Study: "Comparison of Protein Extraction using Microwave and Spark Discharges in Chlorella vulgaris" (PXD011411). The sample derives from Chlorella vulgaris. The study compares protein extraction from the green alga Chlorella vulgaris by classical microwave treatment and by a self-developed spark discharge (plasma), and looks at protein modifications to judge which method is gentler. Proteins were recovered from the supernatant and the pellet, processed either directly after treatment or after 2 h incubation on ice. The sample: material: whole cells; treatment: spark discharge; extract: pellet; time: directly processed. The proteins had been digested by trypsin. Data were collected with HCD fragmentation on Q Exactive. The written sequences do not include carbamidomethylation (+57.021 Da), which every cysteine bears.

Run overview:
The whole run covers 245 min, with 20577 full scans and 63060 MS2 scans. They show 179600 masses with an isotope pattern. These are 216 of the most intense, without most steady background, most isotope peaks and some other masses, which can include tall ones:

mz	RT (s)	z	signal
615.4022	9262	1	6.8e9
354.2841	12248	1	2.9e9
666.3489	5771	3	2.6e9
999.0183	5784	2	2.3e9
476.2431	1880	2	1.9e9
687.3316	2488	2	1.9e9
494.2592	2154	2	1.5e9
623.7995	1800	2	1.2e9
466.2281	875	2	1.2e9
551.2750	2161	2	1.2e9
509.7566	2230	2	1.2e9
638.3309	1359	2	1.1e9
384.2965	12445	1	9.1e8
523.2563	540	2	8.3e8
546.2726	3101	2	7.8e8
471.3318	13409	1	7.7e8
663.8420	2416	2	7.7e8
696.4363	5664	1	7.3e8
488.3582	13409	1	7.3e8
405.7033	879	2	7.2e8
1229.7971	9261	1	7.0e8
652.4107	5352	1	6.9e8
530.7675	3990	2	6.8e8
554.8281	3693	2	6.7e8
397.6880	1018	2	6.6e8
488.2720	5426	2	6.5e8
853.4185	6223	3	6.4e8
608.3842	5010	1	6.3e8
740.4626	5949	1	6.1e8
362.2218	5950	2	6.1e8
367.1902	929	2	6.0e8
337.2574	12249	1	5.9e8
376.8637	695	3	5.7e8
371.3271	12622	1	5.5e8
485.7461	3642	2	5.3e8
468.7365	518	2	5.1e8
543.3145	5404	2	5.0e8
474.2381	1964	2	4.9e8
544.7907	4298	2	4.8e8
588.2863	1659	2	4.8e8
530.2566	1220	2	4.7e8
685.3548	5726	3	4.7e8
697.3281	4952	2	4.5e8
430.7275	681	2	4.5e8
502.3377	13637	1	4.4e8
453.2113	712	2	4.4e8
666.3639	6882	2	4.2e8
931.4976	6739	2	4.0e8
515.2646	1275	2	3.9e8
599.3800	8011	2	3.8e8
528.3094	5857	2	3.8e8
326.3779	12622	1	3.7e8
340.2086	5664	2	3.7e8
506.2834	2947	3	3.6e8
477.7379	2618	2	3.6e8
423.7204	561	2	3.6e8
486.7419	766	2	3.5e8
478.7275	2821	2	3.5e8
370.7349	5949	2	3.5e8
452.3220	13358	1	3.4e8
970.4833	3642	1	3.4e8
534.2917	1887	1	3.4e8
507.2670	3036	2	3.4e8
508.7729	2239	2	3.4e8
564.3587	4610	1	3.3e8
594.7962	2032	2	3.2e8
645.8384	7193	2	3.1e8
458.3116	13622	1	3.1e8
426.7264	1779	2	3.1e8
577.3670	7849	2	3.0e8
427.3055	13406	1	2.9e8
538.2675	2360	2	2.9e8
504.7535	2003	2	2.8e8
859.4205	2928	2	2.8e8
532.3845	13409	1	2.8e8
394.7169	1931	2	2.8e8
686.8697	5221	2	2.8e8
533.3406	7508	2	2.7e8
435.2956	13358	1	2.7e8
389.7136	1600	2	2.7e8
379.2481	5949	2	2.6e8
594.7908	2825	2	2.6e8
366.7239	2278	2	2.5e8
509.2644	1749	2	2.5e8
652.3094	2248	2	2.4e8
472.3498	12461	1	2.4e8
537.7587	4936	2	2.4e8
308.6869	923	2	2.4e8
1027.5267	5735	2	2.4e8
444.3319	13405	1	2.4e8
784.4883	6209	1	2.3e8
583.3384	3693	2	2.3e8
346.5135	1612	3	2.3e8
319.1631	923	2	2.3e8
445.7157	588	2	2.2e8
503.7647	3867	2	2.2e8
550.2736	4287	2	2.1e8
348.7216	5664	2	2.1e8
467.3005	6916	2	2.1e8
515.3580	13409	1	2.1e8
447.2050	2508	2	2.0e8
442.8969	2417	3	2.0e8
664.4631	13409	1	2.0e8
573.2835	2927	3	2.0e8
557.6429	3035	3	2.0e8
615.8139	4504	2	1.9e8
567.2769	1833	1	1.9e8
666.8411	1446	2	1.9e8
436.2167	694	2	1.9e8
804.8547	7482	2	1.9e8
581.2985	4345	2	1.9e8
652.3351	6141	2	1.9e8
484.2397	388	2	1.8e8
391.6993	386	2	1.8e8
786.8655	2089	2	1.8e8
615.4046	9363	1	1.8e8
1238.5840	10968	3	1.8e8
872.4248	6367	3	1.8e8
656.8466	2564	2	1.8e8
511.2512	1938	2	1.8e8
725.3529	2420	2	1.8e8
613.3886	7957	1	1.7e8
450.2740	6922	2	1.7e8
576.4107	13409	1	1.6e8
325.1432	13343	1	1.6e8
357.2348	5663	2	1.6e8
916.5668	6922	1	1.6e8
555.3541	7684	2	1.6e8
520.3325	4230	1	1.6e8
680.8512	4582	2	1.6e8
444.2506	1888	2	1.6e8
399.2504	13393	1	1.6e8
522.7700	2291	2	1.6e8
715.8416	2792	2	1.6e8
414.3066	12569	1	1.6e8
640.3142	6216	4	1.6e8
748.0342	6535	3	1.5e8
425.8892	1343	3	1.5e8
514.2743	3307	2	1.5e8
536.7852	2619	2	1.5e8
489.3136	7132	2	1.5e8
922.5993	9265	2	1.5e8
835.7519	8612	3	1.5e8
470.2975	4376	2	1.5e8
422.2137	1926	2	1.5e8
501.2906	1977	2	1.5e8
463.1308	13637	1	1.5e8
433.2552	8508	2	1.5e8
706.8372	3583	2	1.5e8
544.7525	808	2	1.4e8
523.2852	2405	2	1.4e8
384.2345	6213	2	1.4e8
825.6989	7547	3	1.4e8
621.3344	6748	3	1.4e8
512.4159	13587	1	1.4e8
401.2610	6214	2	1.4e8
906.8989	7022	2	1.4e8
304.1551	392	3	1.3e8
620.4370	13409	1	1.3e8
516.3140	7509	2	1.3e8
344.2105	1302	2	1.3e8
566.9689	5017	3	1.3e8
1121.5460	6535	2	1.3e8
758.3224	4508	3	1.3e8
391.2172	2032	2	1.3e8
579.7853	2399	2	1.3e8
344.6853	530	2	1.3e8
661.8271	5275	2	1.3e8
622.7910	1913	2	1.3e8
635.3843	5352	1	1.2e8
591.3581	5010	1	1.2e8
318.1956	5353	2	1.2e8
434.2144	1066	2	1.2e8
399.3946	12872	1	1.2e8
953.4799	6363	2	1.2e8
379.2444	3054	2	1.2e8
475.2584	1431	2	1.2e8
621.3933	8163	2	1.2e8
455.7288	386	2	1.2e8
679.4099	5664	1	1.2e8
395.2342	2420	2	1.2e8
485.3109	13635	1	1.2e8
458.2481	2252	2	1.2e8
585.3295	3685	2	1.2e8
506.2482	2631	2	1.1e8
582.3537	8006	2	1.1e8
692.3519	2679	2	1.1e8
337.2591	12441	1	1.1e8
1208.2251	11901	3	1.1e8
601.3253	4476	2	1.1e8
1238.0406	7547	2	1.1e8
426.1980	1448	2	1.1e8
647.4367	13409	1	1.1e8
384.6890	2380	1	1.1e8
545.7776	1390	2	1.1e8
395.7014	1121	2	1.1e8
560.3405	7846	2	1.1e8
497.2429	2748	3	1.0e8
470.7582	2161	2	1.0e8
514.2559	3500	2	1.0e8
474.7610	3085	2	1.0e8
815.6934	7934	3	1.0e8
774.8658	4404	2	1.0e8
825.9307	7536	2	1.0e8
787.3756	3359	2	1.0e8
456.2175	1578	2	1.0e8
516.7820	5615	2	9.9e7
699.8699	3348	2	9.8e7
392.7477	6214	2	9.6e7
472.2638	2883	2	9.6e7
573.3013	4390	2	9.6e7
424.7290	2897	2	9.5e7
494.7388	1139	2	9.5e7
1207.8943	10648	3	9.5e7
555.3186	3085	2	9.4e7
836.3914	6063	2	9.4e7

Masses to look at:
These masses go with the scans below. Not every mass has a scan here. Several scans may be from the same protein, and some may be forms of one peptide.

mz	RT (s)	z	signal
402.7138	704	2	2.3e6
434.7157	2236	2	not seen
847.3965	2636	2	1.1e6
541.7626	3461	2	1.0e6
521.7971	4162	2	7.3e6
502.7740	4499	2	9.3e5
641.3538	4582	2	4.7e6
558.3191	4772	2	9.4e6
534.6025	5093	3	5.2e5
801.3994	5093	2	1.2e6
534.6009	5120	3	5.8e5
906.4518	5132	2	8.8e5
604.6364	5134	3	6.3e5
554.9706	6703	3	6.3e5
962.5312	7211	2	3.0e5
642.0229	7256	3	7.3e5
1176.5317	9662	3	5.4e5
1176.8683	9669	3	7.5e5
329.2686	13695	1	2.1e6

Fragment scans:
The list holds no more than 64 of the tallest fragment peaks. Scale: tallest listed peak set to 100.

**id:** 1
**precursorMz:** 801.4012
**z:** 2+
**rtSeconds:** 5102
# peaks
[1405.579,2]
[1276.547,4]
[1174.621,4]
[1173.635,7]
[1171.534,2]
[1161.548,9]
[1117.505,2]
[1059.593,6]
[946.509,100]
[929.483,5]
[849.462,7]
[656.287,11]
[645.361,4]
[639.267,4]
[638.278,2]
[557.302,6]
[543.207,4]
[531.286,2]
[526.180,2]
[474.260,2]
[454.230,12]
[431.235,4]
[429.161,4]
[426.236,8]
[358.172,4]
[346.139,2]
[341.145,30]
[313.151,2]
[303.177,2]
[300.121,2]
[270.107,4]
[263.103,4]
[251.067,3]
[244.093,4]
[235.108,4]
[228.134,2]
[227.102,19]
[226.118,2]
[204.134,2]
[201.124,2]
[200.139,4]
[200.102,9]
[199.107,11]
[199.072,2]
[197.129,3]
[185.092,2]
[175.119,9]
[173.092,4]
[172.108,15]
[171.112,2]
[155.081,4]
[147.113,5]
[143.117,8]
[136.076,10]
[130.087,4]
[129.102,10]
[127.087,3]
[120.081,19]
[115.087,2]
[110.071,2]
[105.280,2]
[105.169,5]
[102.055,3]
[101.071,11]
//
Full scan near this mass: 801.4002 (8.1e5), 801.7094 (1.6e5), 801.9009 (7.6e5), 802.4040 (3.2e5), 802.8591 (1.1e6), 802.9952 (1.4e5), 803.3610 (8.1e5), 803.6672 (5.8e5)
Assignments: Imm-Q (101.071); Imm-E (102.055); Imm-F (120.081); int. PG-CO (127.087); int. PG (155.081); y(1)+ (175.119); int. PE-CO (199.107); int. NL-CO (200.139); int. PE (227.102); int. NL (228.134); int. EN (244.093); b(3)+ (300.121); y(2)+ (303.177); int. PEN (341.145); b(4)+ (429.161); y(3)+ (431.235); int. PENL (454.230); b(5)-NH3+ (526.180); b(5)+ (543.207); b(6)-H2O+ (638.278); b(6)-NH3+ (639.267); y(5)+ (645.361); b(6)+ (656.287); y(7)+ (849.462); y(8)-NH3+ (929.483); y(8)+ (946.509); y(9)+ (1059.593); y(10)+ (1173.635)
Plausible peptides:
1) SDPENLPGFTIQQR (confident, 99%)

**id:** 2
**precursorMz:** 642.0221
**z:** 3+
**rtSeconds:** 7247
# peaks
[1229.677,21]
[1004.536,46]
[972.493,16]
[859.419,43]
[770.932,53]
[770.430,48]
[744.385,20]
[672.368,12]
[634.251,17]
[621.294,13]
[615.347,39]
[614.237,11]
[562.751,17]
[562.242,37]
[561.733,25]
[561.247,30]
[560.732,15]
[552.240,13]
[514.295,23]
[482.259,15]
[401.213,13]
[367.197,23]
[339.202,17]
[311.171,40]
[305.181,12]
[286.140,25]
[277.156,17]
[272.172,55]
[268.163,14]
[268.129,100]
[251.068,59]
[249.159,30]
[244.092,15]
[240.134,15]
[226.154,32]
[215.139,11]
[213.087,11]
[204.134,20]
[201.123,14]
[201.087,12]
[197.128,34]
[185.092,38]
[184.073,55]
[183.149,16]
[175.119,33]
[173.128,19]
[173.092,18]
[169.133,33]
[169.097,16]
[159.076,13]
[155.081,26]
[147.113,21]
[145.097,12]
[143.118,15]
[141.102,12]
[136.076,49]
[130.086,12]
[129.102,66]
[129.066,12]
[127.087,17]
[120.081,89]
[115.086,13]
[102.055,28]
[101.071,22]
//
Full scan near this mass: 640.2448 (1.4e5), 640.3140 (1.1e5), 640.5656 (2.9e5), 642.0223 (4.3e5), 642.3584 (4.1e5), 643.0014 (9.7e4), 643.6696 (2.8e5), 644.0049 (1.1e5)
Assignments: Imm-F (120.081); y(1)-H2O+ (129.102); y(1)-NH3+ (130.086); y(1)+ (147.113); b(2)+ (185.092); y(4)-NH3++ (201.123); y(2)+ (204.134); b(3)-H2O+ (268.129); b(3)+ (286.140); y(3)+ (305.181); int. PVN (311.171); b(4)-H2O+ (367.197); b(5)+ (482.259); y(11)++ (615.347); y(12)++ (672.368); y(14)++ (770.430); y(14)++ isotope (770.932); y(9)+ (1004.536); y(11)+ (1229.677)
Plausible peptides:
1) (+42.01)-AATVPVNPKPFLNDLTGK (confident, 99%)

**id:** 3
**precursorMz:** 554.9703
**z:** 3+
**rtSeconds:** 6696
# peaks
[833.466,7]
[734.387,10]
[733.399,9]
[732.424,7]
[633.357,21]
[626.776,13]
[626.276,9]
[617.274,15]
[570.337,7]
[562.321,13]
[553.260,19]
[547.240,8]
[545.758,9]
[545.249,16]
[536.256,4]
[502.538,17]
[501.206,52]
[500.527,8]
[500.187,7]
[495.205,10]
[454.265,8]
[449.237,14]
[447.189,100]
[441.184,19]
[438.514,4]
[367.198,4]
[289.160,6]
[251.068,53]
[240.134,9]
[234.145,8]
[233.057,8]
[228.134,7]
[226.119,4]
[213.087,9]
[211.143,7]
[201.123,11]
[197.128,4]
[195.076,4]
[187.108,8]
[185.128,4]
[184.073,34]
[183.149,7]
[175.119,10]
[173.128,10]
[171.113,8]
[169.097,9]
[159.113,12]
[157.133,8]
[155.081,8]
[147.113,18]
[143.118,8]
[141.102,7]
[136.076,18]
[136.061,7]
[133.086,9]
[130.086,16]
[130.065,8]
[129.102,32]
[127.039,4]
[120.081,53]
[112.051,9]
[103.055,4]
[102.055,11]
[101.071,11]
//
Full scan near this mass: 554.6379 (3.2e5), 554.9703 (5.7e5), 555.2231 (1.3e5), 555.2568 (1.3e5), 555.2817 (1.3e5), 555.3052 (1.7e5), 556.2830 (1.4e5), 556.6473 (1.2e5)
Assignments: Imm-Q (101.071); Imm-E (102.055); y(1)-H2O+ (129.102); y(1)-NH3+ (130.086); y(1)+ (147.113); a(2)+ (159.113); b(2)-H2O+ (169.097); b(2)+ (187.108); y(2)+ (234.145); b(3)-H2O+ (240.134); y(4)+ (449.237); y(5)+ (562.321); b(6)+ (617.274); y(6)+ (633.357); y(7)+ (732.424); y(8)+ (833.466)
Plausible peptides:
1) VSATEEVLTVALSQSK at M+1 (confident, 99%)

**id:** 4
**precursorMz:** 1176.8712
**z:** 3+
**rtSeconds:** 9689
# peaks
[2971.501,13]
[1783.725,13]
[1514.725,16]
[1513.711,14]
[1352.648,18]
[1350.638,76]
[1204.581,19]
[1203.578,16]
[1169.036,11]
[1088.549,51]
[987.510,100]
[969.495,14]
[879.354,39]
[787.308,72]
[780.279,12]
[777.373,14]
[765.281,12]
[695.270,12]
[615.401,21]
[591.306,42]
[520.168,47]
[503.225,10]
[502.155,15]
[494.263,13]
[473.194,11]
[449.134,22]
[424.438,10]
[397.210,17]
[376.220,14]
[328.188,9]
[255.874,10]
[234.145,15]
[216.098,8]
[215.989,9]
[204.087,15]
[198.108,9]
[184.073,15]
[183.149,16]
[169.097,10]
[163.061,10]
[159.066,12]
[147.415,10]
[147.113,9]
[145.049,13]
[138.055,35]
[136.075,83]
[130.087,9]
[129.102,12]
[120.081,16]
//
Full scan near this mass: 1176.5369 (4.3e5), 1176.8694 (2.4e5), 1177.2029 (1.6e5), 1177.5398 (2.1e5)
Assignments: Imm-F (120.081); y(1)-H2O+ (129.102); y(1)-NH3+ (130.087); Imm-Y (136.075); y(1)+ (147.113); int. AP (169.097); int. SQ (216.098); y(2)+ (234.145); int. IVD (328.188); y(4)+ (376.220); int. PIAD (397.210); b(4)+ (449.134); y(10)++ (494.263); b(5)-H2O+ (502.155); b(5)+ (520.168); y(6)+ (591.306); y(8)+ (777.373); b(7)+ (780.279); b(8)+ (879.354); y(10)-H2O+ (969.495); y(10)+ (987.510); y(11)+ (1088.549); y(12)+ (1203.578); y(12)+ isotope (1204.581); y(13)+ (1350.638); y(14)+ (1513.711); y(14)+ isotope (1514.725)
Plausible peptides:
1) M(+15.99)EGDAPYVTDNSNYIVDLYFDTPIADSQAASK at M+2 (probable, 90%)

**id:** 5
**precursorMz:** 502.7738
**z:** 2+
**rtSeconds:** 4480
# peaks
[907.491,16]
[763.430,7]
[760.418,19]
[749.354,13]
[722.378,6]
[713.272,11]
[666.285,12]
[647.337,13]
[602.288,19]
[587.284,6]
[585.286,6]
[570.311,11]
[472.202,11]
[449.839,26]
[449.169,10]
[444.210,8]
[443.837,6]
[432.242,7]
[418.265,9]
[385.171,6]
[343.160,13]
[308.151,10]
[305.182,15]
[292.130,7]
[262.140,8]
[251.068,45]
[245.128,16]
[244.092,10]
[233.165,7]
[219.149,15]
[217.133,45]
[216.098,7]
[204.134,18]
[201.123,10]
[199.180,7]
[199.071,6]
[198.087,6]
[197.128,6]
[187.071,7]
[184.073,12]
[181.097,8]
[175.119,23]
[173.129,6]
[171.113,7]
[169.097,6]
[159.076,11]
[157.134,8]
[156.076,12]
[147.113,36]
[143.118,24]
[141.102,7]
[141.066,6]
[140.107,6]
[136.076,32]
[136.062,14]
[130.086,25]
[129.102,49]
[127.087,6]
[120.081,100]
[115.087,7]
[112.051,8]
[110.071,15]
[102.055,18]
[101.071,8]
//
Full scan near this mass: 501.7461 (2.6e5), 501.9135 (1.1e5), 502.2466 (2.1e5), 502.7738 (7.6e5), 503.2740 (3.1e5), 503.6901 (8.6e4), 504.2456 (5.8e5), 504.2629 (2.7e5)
Compared with scan 2, this peptide measures about 919.51 Da lighter. The peaks in common include scan 2's y(1)+, y(2)+ and y(3)+.
Assignments: Imm-F (120.081); y(1)-H2O+ (129.102); y(1)-NH3+ (130.086); y(1)+ (147.113); y(4)-NH3++ (201.123); y(2)+ (204.134); a(2)+ (217.133); b(2)+ (245.128); y(3)+ (305.182); int. LND (343.160); y(4)+ (418.265); int. NDLT (444.210); b(5)+ (587.284); y(6)+ (647.337); y(7)+ (760.418); y(8)+ (907.491)
Plausible peptides:
1) PFLNDLTGK (confident, 99%)

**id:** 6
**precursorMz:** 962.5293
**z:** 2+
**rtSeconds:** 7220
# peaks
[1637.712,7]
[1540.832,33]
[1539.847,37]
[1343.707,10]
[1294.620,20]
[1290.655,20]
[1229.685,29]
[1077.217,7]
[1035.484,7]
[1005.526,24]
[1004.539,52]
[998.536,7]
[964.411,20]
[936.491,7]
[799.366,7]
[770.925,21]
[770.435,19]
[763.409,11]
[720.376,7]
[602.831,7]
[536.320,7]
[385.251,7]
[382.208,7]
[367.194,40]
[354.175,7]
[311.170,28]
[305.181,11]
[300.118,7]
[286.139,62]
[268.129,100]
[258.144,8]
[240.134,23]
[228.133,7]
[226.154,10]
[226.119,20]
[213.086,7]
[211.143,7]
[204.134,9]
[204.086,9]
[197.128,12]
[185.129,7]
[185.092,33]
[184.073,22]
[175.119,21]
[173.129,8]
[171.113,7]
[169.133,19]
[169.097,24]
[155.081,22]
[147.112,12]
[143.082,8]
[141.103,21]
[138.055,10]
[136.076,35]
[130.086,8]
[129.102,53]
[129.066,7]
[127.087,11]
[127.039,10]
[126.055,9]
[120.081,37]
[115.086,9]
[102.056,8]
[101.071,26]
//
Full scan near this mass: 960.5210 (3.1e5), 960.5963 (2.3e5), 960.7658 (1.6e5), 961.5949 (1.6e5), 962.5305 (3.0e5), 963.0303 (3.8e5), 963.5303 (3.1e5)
The same neutral mass as scan 2, in a different charge state and at about the same time. The peaks in common include scan 2's b(2)+, b(3)+, y(1)+, y(2)+, y(3)+, y(9)+, y(11)+ and y(14)++.
Assignments: Imm-F (120.081); y(1)-H2O+ (129.102); y(1)-NH3+ (130.086); y(1)+ (147.112); int. VP-CO (169.133); b(2)+ (185.092); int. VP (197.128); y(2)+ (204.134); int. PK (226.154); int. LN (228.133); a(3)+ (258.144); b(3)-H2O+ (268.129); b(3)+ (286.139); y(3)+ (305.181); int. PVN (311.170); b(4)-H2O+ (367.194); int. PVNPK (536.320); y(14)++ (770.435); y(9)+ (1004.539); y(11)+ (1229.685); y(14)+ (1539.847)
Plausible peptides:
1) (+42.01)-AATVPVNPKPFLNDLTGK (confident, 99%)

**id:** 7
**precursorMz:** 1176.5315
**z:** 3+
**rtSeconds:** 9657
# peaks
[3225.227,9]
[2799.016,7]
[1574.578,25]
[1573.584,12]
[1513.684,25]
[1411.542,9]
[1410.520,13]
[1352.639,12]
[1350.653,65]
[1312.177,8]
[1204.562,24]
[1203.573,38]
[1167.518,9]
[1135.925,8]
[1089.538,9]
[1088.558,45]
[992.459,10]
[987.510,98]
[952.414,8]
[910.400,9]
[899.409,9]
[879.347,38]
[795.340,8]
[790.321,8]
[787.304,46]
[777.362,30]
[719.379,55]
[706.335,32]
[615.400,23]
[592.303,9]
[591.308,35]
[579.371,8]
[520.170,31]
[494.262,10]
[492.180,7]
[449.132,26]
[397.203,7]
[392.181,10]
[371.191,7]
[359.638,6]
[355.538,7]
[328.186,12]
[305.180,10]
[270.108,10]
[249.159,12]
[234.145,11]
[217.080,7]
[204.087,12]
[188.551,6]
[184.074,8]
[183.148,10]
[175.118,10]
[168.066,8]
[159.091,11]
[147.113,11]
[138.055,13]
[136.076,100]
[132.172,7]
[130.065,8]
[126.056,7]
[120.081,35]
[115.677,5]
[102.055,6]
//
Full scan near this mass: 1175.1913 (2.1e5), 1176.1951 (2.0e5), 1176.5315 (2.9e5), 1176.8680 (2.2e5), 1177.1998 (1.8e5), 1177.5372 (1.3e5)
Assignments: Imm-E (102.055); Imm-F (120.081); Imm-Y (136.076); y(1)+ (147.113); int. TD (217.080); y(2)+ (234.145); b(3)-CH4SO+ (270.108); y(3)+ (305.180); int. IVD (328.186); int. DLY (392.181); b(4)+ (449.132); y(10)++ (494.262); b(5)+ (520.170); y(6)+ (591.308); y(7)+ (706.335); y(8)+ (777.362); b(8)+ (879.347); y(10)+ (987.510); y(11)+ (1088.558); y(12)+ (1203.573); y(13)+ (1350.653); b(13)+ (1410.520); b(14)+ (1573.584); b(14)+ isotope (1574.578)
Plausible peptides:
1) M(+15.99)EGDAPYVTDNSNYIVDLYFDTPIADSQAASK at M+1 (likely, 70%)
2) M(+15.99)EGDAPYVTDNSN(+0.98)YIVDLYFDTPIADSQAASK (unlikely, 10%)
3) M(+15.99)EGDAPYVTDN(+0.98)SNYIVDLYFDTPIADSQAASK (unlikely, 10%)
The extra dalton could be deamidation or an isotope peak.

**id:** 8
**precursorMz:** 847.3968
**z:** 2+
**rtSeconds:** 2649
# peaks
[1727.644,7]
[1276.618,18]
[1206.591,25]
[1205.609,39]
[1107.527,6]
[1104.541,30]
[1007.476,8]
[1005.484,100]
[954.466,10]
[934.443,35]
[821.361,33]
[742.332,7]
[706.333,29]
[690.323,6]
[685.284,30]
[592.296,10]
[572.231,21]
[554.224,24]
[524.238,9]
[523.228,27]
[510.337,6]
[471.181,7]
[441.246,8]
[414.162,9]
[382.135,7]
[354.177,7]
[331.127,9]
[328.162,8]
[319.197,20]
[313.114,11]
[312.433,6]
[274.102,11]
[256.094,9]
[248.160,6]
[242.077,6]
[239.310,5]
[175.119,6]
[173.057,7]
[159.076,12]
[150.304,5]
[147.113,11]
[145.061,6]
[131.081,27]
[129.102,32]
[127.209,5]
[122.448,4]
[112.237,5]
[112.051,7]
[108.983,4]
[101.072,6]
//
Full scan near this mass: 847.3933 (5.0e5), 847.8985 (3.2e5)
Assignments: y(1)-H2O+ (129.102); a(2)+ (131.081); int. GS (145.061); y(1)+ (147.113); b(2)+ (159.076); int. DG (173.057); y(2)+ (248.160); b(3)-H2O+ (256.094); b(3)+ (274.102); b(4)-H2O+ (313.114); y(3)+ (319.197); b(4)+ (331.127); b(6)-H2O+ (471.181); b(7)-H2O+ (572.231); y(6)+ (592.296); y(7)+ (706.333); b(9)-H2O+ (742.332); y(8)+ (821.361); y(9)+ (934.443); y(10)+ (1005.484); y(11)+ (1104.541); y(12)+ (1205.609); y(13)+ (1276.618)
Plausible peptides:
1) SADGSATVAIDNSGEATK (confident, 99%)

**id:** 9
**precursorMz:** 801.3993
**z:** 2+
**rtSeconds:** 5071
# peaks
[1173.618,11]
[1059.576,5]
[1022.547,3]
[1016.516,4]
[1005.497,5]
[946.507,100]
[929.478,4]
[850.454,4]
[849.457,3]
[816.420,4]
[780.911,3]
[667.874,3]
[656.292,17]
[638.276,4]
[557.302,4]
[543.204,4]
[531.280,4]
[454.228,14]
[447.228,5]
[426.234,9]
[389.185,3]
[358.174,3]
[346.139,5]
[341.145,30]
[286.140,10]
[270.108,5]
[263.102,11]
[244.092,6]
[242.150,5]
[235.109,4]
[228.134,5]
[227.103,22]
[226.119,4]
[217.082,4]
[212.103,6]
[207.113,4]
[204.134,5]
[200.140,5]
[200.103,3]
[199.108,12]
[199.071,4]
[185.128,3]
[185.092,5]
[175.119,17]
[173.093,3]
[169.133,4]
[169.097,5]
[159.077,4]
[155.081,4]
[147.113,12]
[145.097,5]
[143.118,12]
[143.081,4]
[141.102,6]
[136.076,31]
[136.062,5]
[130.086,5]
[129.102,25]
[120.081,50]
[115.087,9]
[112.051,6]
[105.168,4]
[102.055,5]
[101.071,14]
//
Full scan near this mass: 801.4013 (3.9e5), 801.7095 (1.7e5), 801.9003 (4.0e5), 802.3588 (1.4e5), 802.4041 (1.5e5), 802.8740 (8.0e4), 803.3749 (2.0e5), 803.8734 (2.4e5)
Same precursor as scan 1. Shared peaks include scan 1's b(5)+, b(6)+, y(1)+, y(7)+ and y(8)+.
Assignments: Imm-Q (101.071); Imm-E (102.055); Imm-F (120.081); y(1)+ (175.119); int. PEN (341.145); int. PENL (454.228); b(5)+ (543.204); b(6)-H2O+ (638.276); b(6)+ (656.292); y(7)+ (849.457); y(7)+ isotope (850.454); y(8)-NH3+ (929.478); y(8)+ (946.507)
Plausible peptides:
1) SDPENLPGFTIQQR (probable, 90%)

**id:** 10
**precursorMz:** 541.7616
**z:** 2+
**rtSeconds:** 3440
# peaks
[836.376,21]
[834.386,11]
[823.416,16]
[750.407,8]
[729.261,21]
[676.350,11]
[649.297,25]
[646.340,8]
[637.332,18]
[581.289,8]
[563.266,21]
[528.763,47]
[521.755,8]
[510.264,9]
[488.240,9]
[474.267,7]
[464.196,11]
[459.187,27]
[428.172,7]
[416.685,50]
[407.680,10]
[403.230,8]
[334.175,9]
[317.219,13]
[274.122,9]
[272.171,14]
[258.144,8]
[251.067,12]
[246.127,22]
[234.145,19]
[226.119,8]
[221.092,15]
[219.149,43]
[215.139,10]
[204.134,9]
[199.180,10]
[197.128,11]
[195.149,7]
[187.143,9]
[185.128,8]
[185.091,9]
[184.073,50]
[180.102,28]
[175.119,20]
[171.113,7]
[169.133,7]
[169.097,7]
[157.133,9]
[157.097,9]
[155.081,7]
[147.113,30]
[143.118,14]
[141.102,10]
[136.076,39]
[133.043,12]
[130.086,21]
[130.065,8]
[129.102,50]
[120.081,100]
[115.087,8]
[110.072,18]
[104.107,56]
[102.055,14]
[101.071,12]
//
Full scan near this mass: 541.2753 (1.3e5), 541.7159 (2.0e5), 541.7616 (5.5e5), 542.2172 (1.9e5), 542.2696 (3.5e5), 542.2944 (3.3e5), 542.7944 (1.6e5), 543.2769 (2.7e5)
Assignments: Imm-F (120.081); y(1)-H2O+ (129.102); y(1)-NH3+ (130.086); Imm-C(cam) (133.043); y(1)+ (147.113); a(2)+ (219.149); y(2)+ (234.145); y(4)+ (464.196); y(5)+ (563.266); y(6)+ (676.350); y(7)+ (836.376)
Plausible peptides:
1) FVCIVDDSK (confident, 99%)

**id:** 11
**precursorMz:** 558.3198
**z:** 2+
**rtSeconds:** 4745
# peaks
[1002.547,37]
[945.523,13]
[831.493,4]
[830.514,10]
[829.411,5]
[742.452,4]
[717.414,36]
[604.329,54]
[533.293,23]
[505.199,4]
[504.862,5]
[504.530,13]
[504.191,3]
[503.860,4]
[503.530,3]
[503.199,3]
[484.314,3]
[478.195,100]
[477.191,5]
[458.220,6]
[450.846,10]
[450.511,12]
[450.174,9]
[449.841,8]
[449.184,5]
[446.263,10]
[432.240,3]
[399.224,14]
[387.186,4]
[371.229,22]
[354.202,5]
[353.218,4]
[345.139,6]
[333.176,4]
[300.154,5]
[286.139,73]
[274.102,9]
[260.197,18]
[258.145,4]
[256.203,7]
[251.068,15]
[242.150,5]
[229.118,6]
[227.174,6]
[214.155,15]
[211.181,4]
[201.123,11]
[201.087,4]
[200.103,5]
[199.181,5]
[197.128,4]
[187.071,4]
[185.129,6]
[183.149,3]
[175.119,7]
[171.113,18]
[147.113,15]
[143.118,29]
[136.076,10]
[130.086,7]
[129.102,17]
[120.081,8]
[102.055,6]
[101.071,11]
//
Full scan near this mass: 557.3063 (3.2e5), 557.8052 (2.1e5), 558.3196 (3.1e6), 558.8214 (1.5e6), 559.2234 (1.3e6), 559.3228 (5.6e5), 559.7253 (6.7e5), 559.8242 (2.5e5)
Assignments: Imm-E (102.055); y(1)-H2O+ (129.102); y(1)-NH3+ (130.086); a(2)+ (143.118); y(1)+ (147.113); b(2)+ (171.113); int. LA (185.129); int. GE (187.071); int. LL-CO (199.181); int. DL-CO (201.123); int. LL (227.174); int. DL (229.118); a(3)+ (258.145); y(2)+ (260.197); int. SGE (274.102); b(3)+ (286.139); int. GEL (300.154); int. ASGE (345.139); y(3)-H2O+ (371.229); int. SGEL (387.186); b(4)+ (399.224); y(4)+ (446.263); y(5)+ (533.293); y(6)+ (604.329); y(7)+ (717.414); y(9)+ (945.523); y(10)+ (1002.547)
Plausible peptides:
1) IGDLLASGELK (confident, 99%)

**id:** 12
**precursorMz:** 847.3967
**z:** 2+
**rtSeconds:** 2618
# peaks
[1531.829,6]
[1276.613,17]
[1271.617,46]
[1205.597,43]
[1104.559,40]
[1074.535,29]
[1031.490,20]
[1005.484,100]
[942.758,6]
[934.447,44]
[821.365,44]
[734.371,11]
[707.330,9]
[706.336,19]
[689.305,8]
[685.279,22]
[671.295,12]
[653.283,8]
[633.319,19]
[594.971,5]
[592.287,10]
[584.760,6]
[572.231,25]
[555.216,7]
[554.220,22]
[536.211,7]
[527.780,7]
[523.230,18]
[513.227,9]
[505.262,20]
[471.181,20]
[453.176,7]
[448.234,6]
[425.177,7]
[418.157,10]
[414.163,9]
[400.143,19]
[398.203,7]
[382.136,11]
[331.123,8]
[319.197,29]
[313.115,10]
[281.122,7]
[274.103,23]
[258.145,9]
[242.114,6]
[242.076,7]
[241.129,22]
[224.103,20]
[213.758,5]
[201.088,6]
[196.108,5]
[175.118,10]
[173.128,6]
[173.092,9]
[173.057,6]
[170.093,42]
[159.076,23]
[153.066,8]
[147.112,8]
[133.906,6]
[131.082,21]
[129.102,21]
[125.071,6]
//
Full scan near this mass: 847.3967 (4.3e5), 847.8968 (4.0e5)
The same precursor as scan 8. The peaks in common include scan 8's y(3)+, y(6)+, y(7)+, y(8)+, y(9)+, y(10)+, y(11)+ and y(12)+.
Assignments: y(1)-H2O+ (129.102); a(2)+ (131.082); y(1)+ (147.112); b(2)+ (159.076); int. DG (173.057); int. AT (173.092); int. EA (201.088); b(3)+ (274.103); b(4)-H2O+ (313.115); y(3)+ (319.197); b(4)+ (331.123); b(5)-H2O+ (400.143); b(5)+ (418.157); y(4)+ (448.234); b(6)-H2O+ (471.181); y(5)+ (505.262); b(7)-H2O+ (572.231); y(6)+ (592.287); b(8)-H2O+ (671.295); b(8)+ (689.305); y(7)+ (706.336); y(8)+ (821.365); y(9)+ (934.447); y(10)+ (1005.484); y(11)+ (1104.559); y(12)+ (1205.597)
Plausible peptides:
1) SADGSATVAIDNSGEATK (confident, 99%)

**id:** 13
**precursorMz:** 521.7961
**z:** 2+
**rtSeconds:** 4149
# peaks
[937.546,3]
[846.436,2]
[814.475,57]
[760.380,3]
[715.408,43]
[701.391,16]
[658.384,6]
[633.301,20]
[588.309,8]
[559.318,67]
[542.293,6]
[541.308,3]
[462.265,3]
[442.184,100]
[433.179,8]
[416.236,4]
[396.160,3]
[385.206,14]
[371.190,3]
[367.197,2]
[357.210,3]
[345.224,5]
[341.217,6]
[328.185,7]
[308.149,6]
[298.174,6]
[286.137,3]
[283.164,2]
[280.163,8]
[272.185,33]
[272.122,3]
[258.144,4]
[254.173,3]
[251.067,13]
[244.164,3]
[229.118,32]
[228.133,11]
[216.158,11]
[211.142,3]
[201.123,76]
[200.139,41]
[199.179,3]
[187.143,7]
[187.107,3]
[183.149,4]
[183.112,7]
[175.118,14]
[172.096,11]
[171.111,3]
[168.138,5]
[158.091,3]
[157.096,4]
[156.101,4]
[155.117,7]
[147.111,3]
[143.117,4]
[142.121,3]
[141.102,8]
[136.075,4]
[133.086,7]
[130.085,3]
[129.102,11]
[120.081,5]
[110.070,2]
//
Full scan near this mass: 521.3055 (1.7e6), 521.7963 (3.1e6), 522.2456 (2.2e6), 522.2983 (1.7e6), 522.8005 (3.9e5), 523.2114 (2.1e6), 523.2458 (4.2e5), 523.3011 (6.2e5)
Assignments: int. VG-CO (129.102); int. VG (157.096); y(1)-NH3+ (158.091); y(1)+ (175.118); int. SV (187.107); a(2)+ (201.123); b(2)+ (229.118); y(5)++ (280.163); int. PTS (286.137); int. VPT (298.174); b(3)+ (328.185); a(4)+ (357.210); b(4)-H2O+ (367.197); b(4)+ (385.206); y(4)+ (462.265); y(5)-H2O+ (541.308); y(5)-NH3+ (542.293); y(5)+ (559.318); y(6)+ (658.384); y(7)+ (715.408); y(8)+ (814.475)
Plausible peptides:
1) DIVGVPTSVR (confident, 99%)

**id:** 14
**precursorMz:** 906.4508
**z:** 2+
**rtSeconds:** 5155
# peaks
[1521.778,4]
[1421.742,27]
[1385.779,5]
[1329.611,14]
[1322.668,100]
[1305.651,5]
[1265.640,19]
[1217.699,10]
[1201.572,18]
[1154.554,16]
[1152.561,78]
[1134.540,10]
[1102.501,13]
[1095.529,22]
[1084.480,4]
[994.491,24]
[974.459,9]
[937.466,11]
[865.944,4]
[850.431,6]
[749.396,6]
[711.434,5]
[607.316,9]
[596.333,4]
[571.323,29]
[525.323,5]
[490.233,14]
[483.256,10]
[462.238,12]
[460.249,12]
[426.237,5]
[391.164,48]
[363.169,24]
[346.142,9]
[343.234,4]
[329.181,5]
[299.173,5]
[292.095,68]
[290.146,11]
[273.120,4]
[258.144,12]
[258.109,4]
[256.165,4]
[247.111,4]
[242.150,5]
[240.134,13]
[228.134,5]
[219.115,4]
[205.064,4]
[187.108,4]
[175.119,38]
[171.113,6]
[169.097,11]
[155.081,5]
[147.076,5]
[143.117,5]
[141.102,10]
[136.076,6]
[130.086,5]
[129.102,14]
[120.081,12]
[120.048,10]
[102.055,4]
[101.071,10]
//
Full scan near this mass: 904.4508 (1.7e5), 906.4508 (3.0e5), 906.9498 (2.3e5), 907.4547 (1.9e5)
Assignments: Imm-F (120.081); int. GL-CO (143.117); int. GL (171.113); y(1)+ (175.119); int. GM(+15.99) (205.064); int. M(+15.99)V-CO (219.115); int. GLG (228.134); int. M(+15.99)V (247.111); int. VVG (256.165); y(2)-NH3+ (273.120); y(2)+ (290.146); b(3)+ (292.095); int. GLGT (329.181); a(4)+ (363.169); b(4)+ (391.164); y(4)+ (460.249); a(5)+ (462.238); b(6)-CH4SO+ (483.256); b(5)+ (490.233); y(5)+ (607.316); y(7)+ (749.396); y(8)+ (850.431); y(9)+ (937.466); y(10)+ (994.491); y(11)+ (1095.529); b(13)+ (1134.540); y(12)+ (1152.561); y(13)+ (1265.640); y(14)-NH3+ (1305.651); y(14)+ (1322.668); y(15)+ (1421.742)
Plausible peptides:
1) SGM(+15.99)VVGLGTGSTAAFAVDR (confident, 99%)

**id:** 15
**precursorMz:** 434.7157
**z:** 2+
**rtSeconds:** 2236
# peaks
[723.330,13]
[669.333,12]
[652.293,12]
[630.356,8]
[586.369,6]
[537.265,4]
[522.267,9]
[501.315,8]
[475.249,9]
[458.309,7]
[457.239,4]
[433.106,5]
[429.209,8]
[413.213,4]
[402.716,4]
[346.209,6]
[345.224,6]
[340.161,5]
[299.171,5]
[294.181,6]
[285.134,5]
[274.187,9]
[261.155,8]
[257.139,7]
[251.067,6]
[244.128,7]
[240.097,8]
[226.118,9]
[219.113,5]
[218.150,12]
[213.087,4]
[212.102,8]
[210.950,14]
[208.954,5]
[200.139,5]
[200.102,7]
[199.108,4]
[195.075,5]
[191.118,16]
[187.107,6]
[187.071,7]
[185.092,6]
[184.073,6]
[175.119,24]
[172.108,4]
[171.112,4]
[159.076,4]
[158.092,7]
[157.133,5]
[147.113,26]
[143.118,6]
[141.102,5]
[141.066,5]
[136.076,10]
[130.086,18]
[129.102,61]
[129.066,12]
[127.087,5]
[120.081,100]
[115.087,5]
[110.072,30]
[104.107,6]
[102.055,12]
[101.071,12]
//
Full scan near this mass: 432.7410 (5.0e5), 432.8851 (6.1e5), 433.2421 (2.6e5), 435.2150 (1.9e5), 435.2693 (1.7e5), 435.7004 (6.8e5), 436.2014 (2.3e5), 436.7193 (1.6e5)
Assignments: Imm-E (102.055); Imm-F (120.081); y(1)-H2O+ (129.102); y(1)-NH3+ (130.086); y(1)+ (147.113); b(2)-CH4SO+ (213.087); y(2)-NH3+ (244.128); y(2)+ (261.155); int. ALN (299.171); prec-CH4SO++ (402.716)
Plausible peptides:
1) M(+15.99)EFALNK (unlikely, 30%)
2) something else (likely, 70%)

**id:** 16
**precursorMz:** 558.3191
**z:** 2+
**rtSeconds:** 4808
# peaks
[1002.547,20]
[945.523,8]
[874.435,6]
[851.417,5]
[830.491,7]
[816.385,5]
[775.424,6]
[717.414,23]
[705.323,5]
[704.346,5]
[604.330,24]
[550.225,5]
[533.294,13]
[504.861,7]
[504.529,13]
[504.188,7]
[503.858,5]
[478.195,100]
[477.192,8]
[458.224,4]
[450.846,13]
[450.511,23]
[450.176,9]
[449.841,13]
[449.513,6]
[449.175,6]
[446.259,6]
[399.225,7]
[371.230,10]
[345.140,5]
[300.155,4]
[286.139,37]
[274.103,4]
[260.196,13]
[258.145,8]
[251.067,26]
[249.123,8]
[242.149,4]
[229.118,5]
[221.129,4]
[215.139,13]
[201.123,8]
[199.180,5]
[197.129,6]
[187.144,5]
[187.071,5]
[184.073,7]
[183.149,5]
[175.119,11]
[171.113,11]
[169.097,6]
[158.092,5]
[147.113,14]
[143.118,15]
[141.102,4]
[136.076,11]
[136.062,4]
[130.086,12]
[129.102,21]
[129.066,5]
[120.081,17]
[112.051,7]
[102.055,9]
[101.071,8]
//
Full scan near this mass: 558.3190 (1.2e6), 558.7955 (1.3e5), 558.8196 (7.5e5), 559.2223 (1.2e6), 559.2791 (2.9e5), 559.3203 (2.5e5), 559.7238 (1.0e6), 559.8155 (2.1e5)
Same precursor as scan 11. Recurring here: scan 11's y(1)+, y(2)+, y(4)+, y(5)+, y(6)+, y(7)+, y(9)+ and y(10)+.
Assignments: Imm-E (102.055); y(1)-H2O+ (129.102); y(1)-NH3+ (130.086); a(2)+ (143.118); y(1)+ (147.113); b(2)+ (171.113); a(3)+ (258.145); y(2)+ (260.196); int. SGE (274.103); b(3)+ (286.139); int. GEL (300.155); int. ASGE (345.140); y(3)-H2O+ (371.230); b(4)+ (399.225); y(4)+ (446.259); y(5)+ (533.294); y(6)+ (604.330); y(7)+ (717.414); y(8)+ (830.491); y(9)+ (945.523); y(10)+ (1002.547)
Plausible peptides:
1) IGDLLASGELK (confident, 99%)

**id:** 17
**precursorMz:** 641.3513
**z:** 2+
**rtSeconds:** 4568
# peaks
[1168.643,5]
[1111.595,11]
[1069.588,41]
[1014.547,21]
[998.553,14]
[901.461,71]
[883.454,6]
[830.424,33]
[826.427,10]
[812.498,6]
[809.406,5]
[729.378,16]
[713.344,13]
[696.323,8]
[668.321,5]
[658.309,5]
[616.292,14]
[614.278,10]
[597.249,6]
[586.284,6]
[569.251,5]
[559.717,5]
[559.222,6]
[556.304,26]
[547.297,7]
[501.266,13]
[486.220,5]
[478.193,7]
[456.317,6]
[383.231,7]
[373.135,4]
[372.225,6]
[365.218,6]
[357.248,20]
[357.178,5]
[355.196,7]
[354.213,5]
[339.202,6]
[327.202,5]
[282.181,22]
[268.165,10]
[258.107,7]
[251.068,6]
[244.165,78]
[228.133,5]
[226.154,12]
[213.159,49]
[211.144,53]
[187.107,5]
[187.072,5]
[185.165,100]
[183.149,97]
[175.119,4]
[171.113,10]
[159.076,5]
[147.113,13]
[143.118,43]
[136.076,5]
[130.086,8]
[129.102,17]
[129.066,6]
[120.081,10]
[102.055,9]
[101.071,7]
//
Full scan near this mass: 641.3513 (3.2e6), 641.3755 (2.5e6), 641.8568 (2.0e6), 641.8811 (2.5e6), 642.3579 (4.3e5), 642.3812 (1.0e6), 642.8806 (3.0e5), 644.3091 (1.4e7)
Assignments: Imm-Q (101.071); Imm-E (102.055); y(1)-H2O+ (129.102); y(1)-NH3+ (130.086); a(2)+ (143.118); y(1)+ (147.113); b(2)+ (171.113); y(2)-H2O+ (226.154); y(2)+ (244.165); b(3)+ (268.165); int. PLA (282.181); y(3)-H2O+ (354.213); y(3)-NH3+ (355.196); y(3)+ (372.225); int. DEQ (373.135); int. PLAT (383.231); int. LDEQ (486.220); y(4)+ (501.266); y(10)-H2O++ (547.297); y(10)++ (556.304); y(5)+ (616.292); y(6)+ (729.378); y(7)+ (830.424); y(8)-H2O+ (883.454); y(8)+ (901.461); y(9)+ (1014.547); y(10)+ (1111.595)
Plausible peptides:
1) GIPLATLDEQPK (probable, 90%)
Probable second peptide in the scan: IVAGEENLVLPK, charge 2, m/z 641.38; its peaks: b(2)+ (213.159); y(3)+ (357.248); y(4)+ (456.317); b(7)+ (713.344); b(8)+ (826.427); y(9)+ (998.553); y(10)+ (1069.588)

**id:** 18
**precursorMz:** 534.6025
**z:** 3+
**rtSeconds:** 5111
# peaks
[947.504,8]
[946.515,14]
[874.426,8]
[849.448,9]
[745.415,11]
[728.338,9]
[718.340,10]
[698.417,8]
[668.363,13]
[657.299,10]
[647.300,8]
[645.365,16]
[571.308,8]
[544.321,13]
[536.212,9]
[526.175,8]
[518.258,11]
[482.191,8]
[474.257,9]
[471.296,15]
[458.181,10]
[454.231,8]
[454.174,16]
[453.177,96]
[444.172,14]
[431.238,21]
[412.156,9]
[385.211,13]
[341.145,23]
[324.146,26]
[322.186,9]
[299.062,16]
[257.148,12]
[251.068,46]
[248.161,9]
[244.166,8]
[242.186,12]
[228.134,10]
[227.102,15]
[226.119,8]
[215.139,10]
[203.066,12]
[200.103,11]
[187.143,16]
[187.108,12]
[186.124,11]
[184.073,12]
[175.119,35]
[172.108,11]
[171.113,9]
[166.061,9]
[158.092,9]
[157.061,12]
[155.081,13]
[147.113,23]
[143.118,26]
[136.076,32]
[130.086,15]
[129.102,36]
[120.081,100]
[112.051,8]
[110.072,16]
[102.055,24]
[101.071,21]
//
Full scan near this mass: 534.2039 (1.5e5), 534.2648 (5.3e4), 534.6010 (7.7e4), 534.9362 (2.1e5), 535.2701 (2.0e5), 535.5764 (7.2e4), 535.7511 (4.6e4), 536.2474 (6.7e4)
The same neutral mass as scan 9, at another charge. Recurring here: scan 9's y(1)+, y(7)+ and y(8)+.
Assignments: Imm-Q (101.071); Imm-E (102.055); Imm-F (120.081); y(1)-NH3+ (158.092); y(1)+ (175.119); b(2)+ (203.066); int. PEN (341.145); y(3)+ (431.238); int. PENL (454.231); b(5)-NH3+ (526.175); y(4)+ (544.321); y(5)+ (645.365); y(7)+ (849.448); y(8)+ (946.515)
Plausible peptides:
1) SDPENLPGFTIQQR (confident, 99%)

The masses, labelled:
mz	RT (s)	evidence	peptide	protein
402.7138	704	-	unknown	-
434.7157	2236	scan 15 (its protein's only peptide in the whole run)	M(+15.99)EFALNK (only a guess)	Uncharacterized protein (A0A9D4TGZ5), if the peptide is right (rests on one peptide)
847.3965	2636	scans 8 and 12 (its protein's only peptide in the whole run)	SADGSATVAIDNSGEATK	Alpha-1,4 glucan phosphorylase (A0A9D4TR10) (rests on one peptide)
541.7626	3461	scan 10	FVCIVDDSK	ribose-5-phosphate isomerase (A0A9D4TK53)
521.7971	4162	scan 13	DIVGVPTSVR	ribose-5-phosphate isomerase (A0A9D4TK53)
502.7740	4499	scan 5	PFLNDLTGK	Sm protein F (A0A9D4THN3)
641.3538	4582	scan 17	GIPLATLDEQPK	ribose-5-phosphate isomerase (A0A9D4TK53)
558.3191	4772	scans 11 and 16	IGDLLASGELK	ribose-5-phosphate isomerase (A0A9D4TK53)
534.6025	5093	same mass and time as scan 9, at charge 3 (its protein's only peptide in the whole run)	SDPENLPGFTIQQR	NodB homology domain-containing protein (A0A9D4TQ89) (rests on one peptide)
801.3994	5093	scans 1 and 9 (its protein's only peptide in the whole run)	SDPENLPGFTIQQR	NodB homology domain-containing protein (A0A9D4TQ89) (rests on one peptide)
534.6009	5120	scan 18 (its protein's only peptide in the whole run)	SDPENLPGFTIQQR	NodB homology domain-containing protein (A0A9D4TQ89) (rests on one peptide)
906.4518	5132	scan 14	SGM(+15.99)VVGLGTGSTAAFAVDR	ribose-5-phosphate isomerase (A0A9D4TK53)
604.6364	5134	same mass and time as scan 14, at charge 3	SGM(+15.99)VVGLGTGSTAAFAVDR	ribose-5-phosphate isomerase (A0A9D4TK53)
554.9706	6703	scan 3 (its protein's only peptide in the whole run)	VSATEEVLTVALSQSK at M+1	Uncharacterized protein (A0A9D4TGZ5) (rests on one peptide)
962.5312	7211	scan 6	(+42.01)-AATVPVNPKPFLNDLTGK	Sm protein F (A0A9D4THN3)
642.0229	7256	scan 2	(+42.01)-AATVPVNPKPFLNDLTGK	Sm protein F (A0A9D4THN3)
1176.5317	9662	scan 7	M(+15.99)EGDAPYVTDNSNYIVDLYFDTPIADSQAASK at M+1 (uncertain)	ribose-5-phosphate isomerase (A0A9D4TK53)
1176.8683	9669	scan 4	M(+15.99)EGDAPYVTDNSNYIVDLYFDTPIADSQAASK at M+2	ribose-5-phosphate isomerase (A0A9D4TK53)
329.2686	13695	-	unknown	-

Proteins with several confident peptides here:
- Scans 2, 5 and 6: 2 peptides of Sm protein F (D9Q98_007878, A0A9D4THN3). These scans cover residues 2-19 of its 84 residues.
- Scans 4, 7, 10, 11, 13, 14, 16 and 17: 6 peptides of ribose-5-phosphate isomerase (D9Q98_006358, A0A9D4TK53). These scans cover residues 57-96, 105-116, 154-162 and 205-236 of its 274 residues.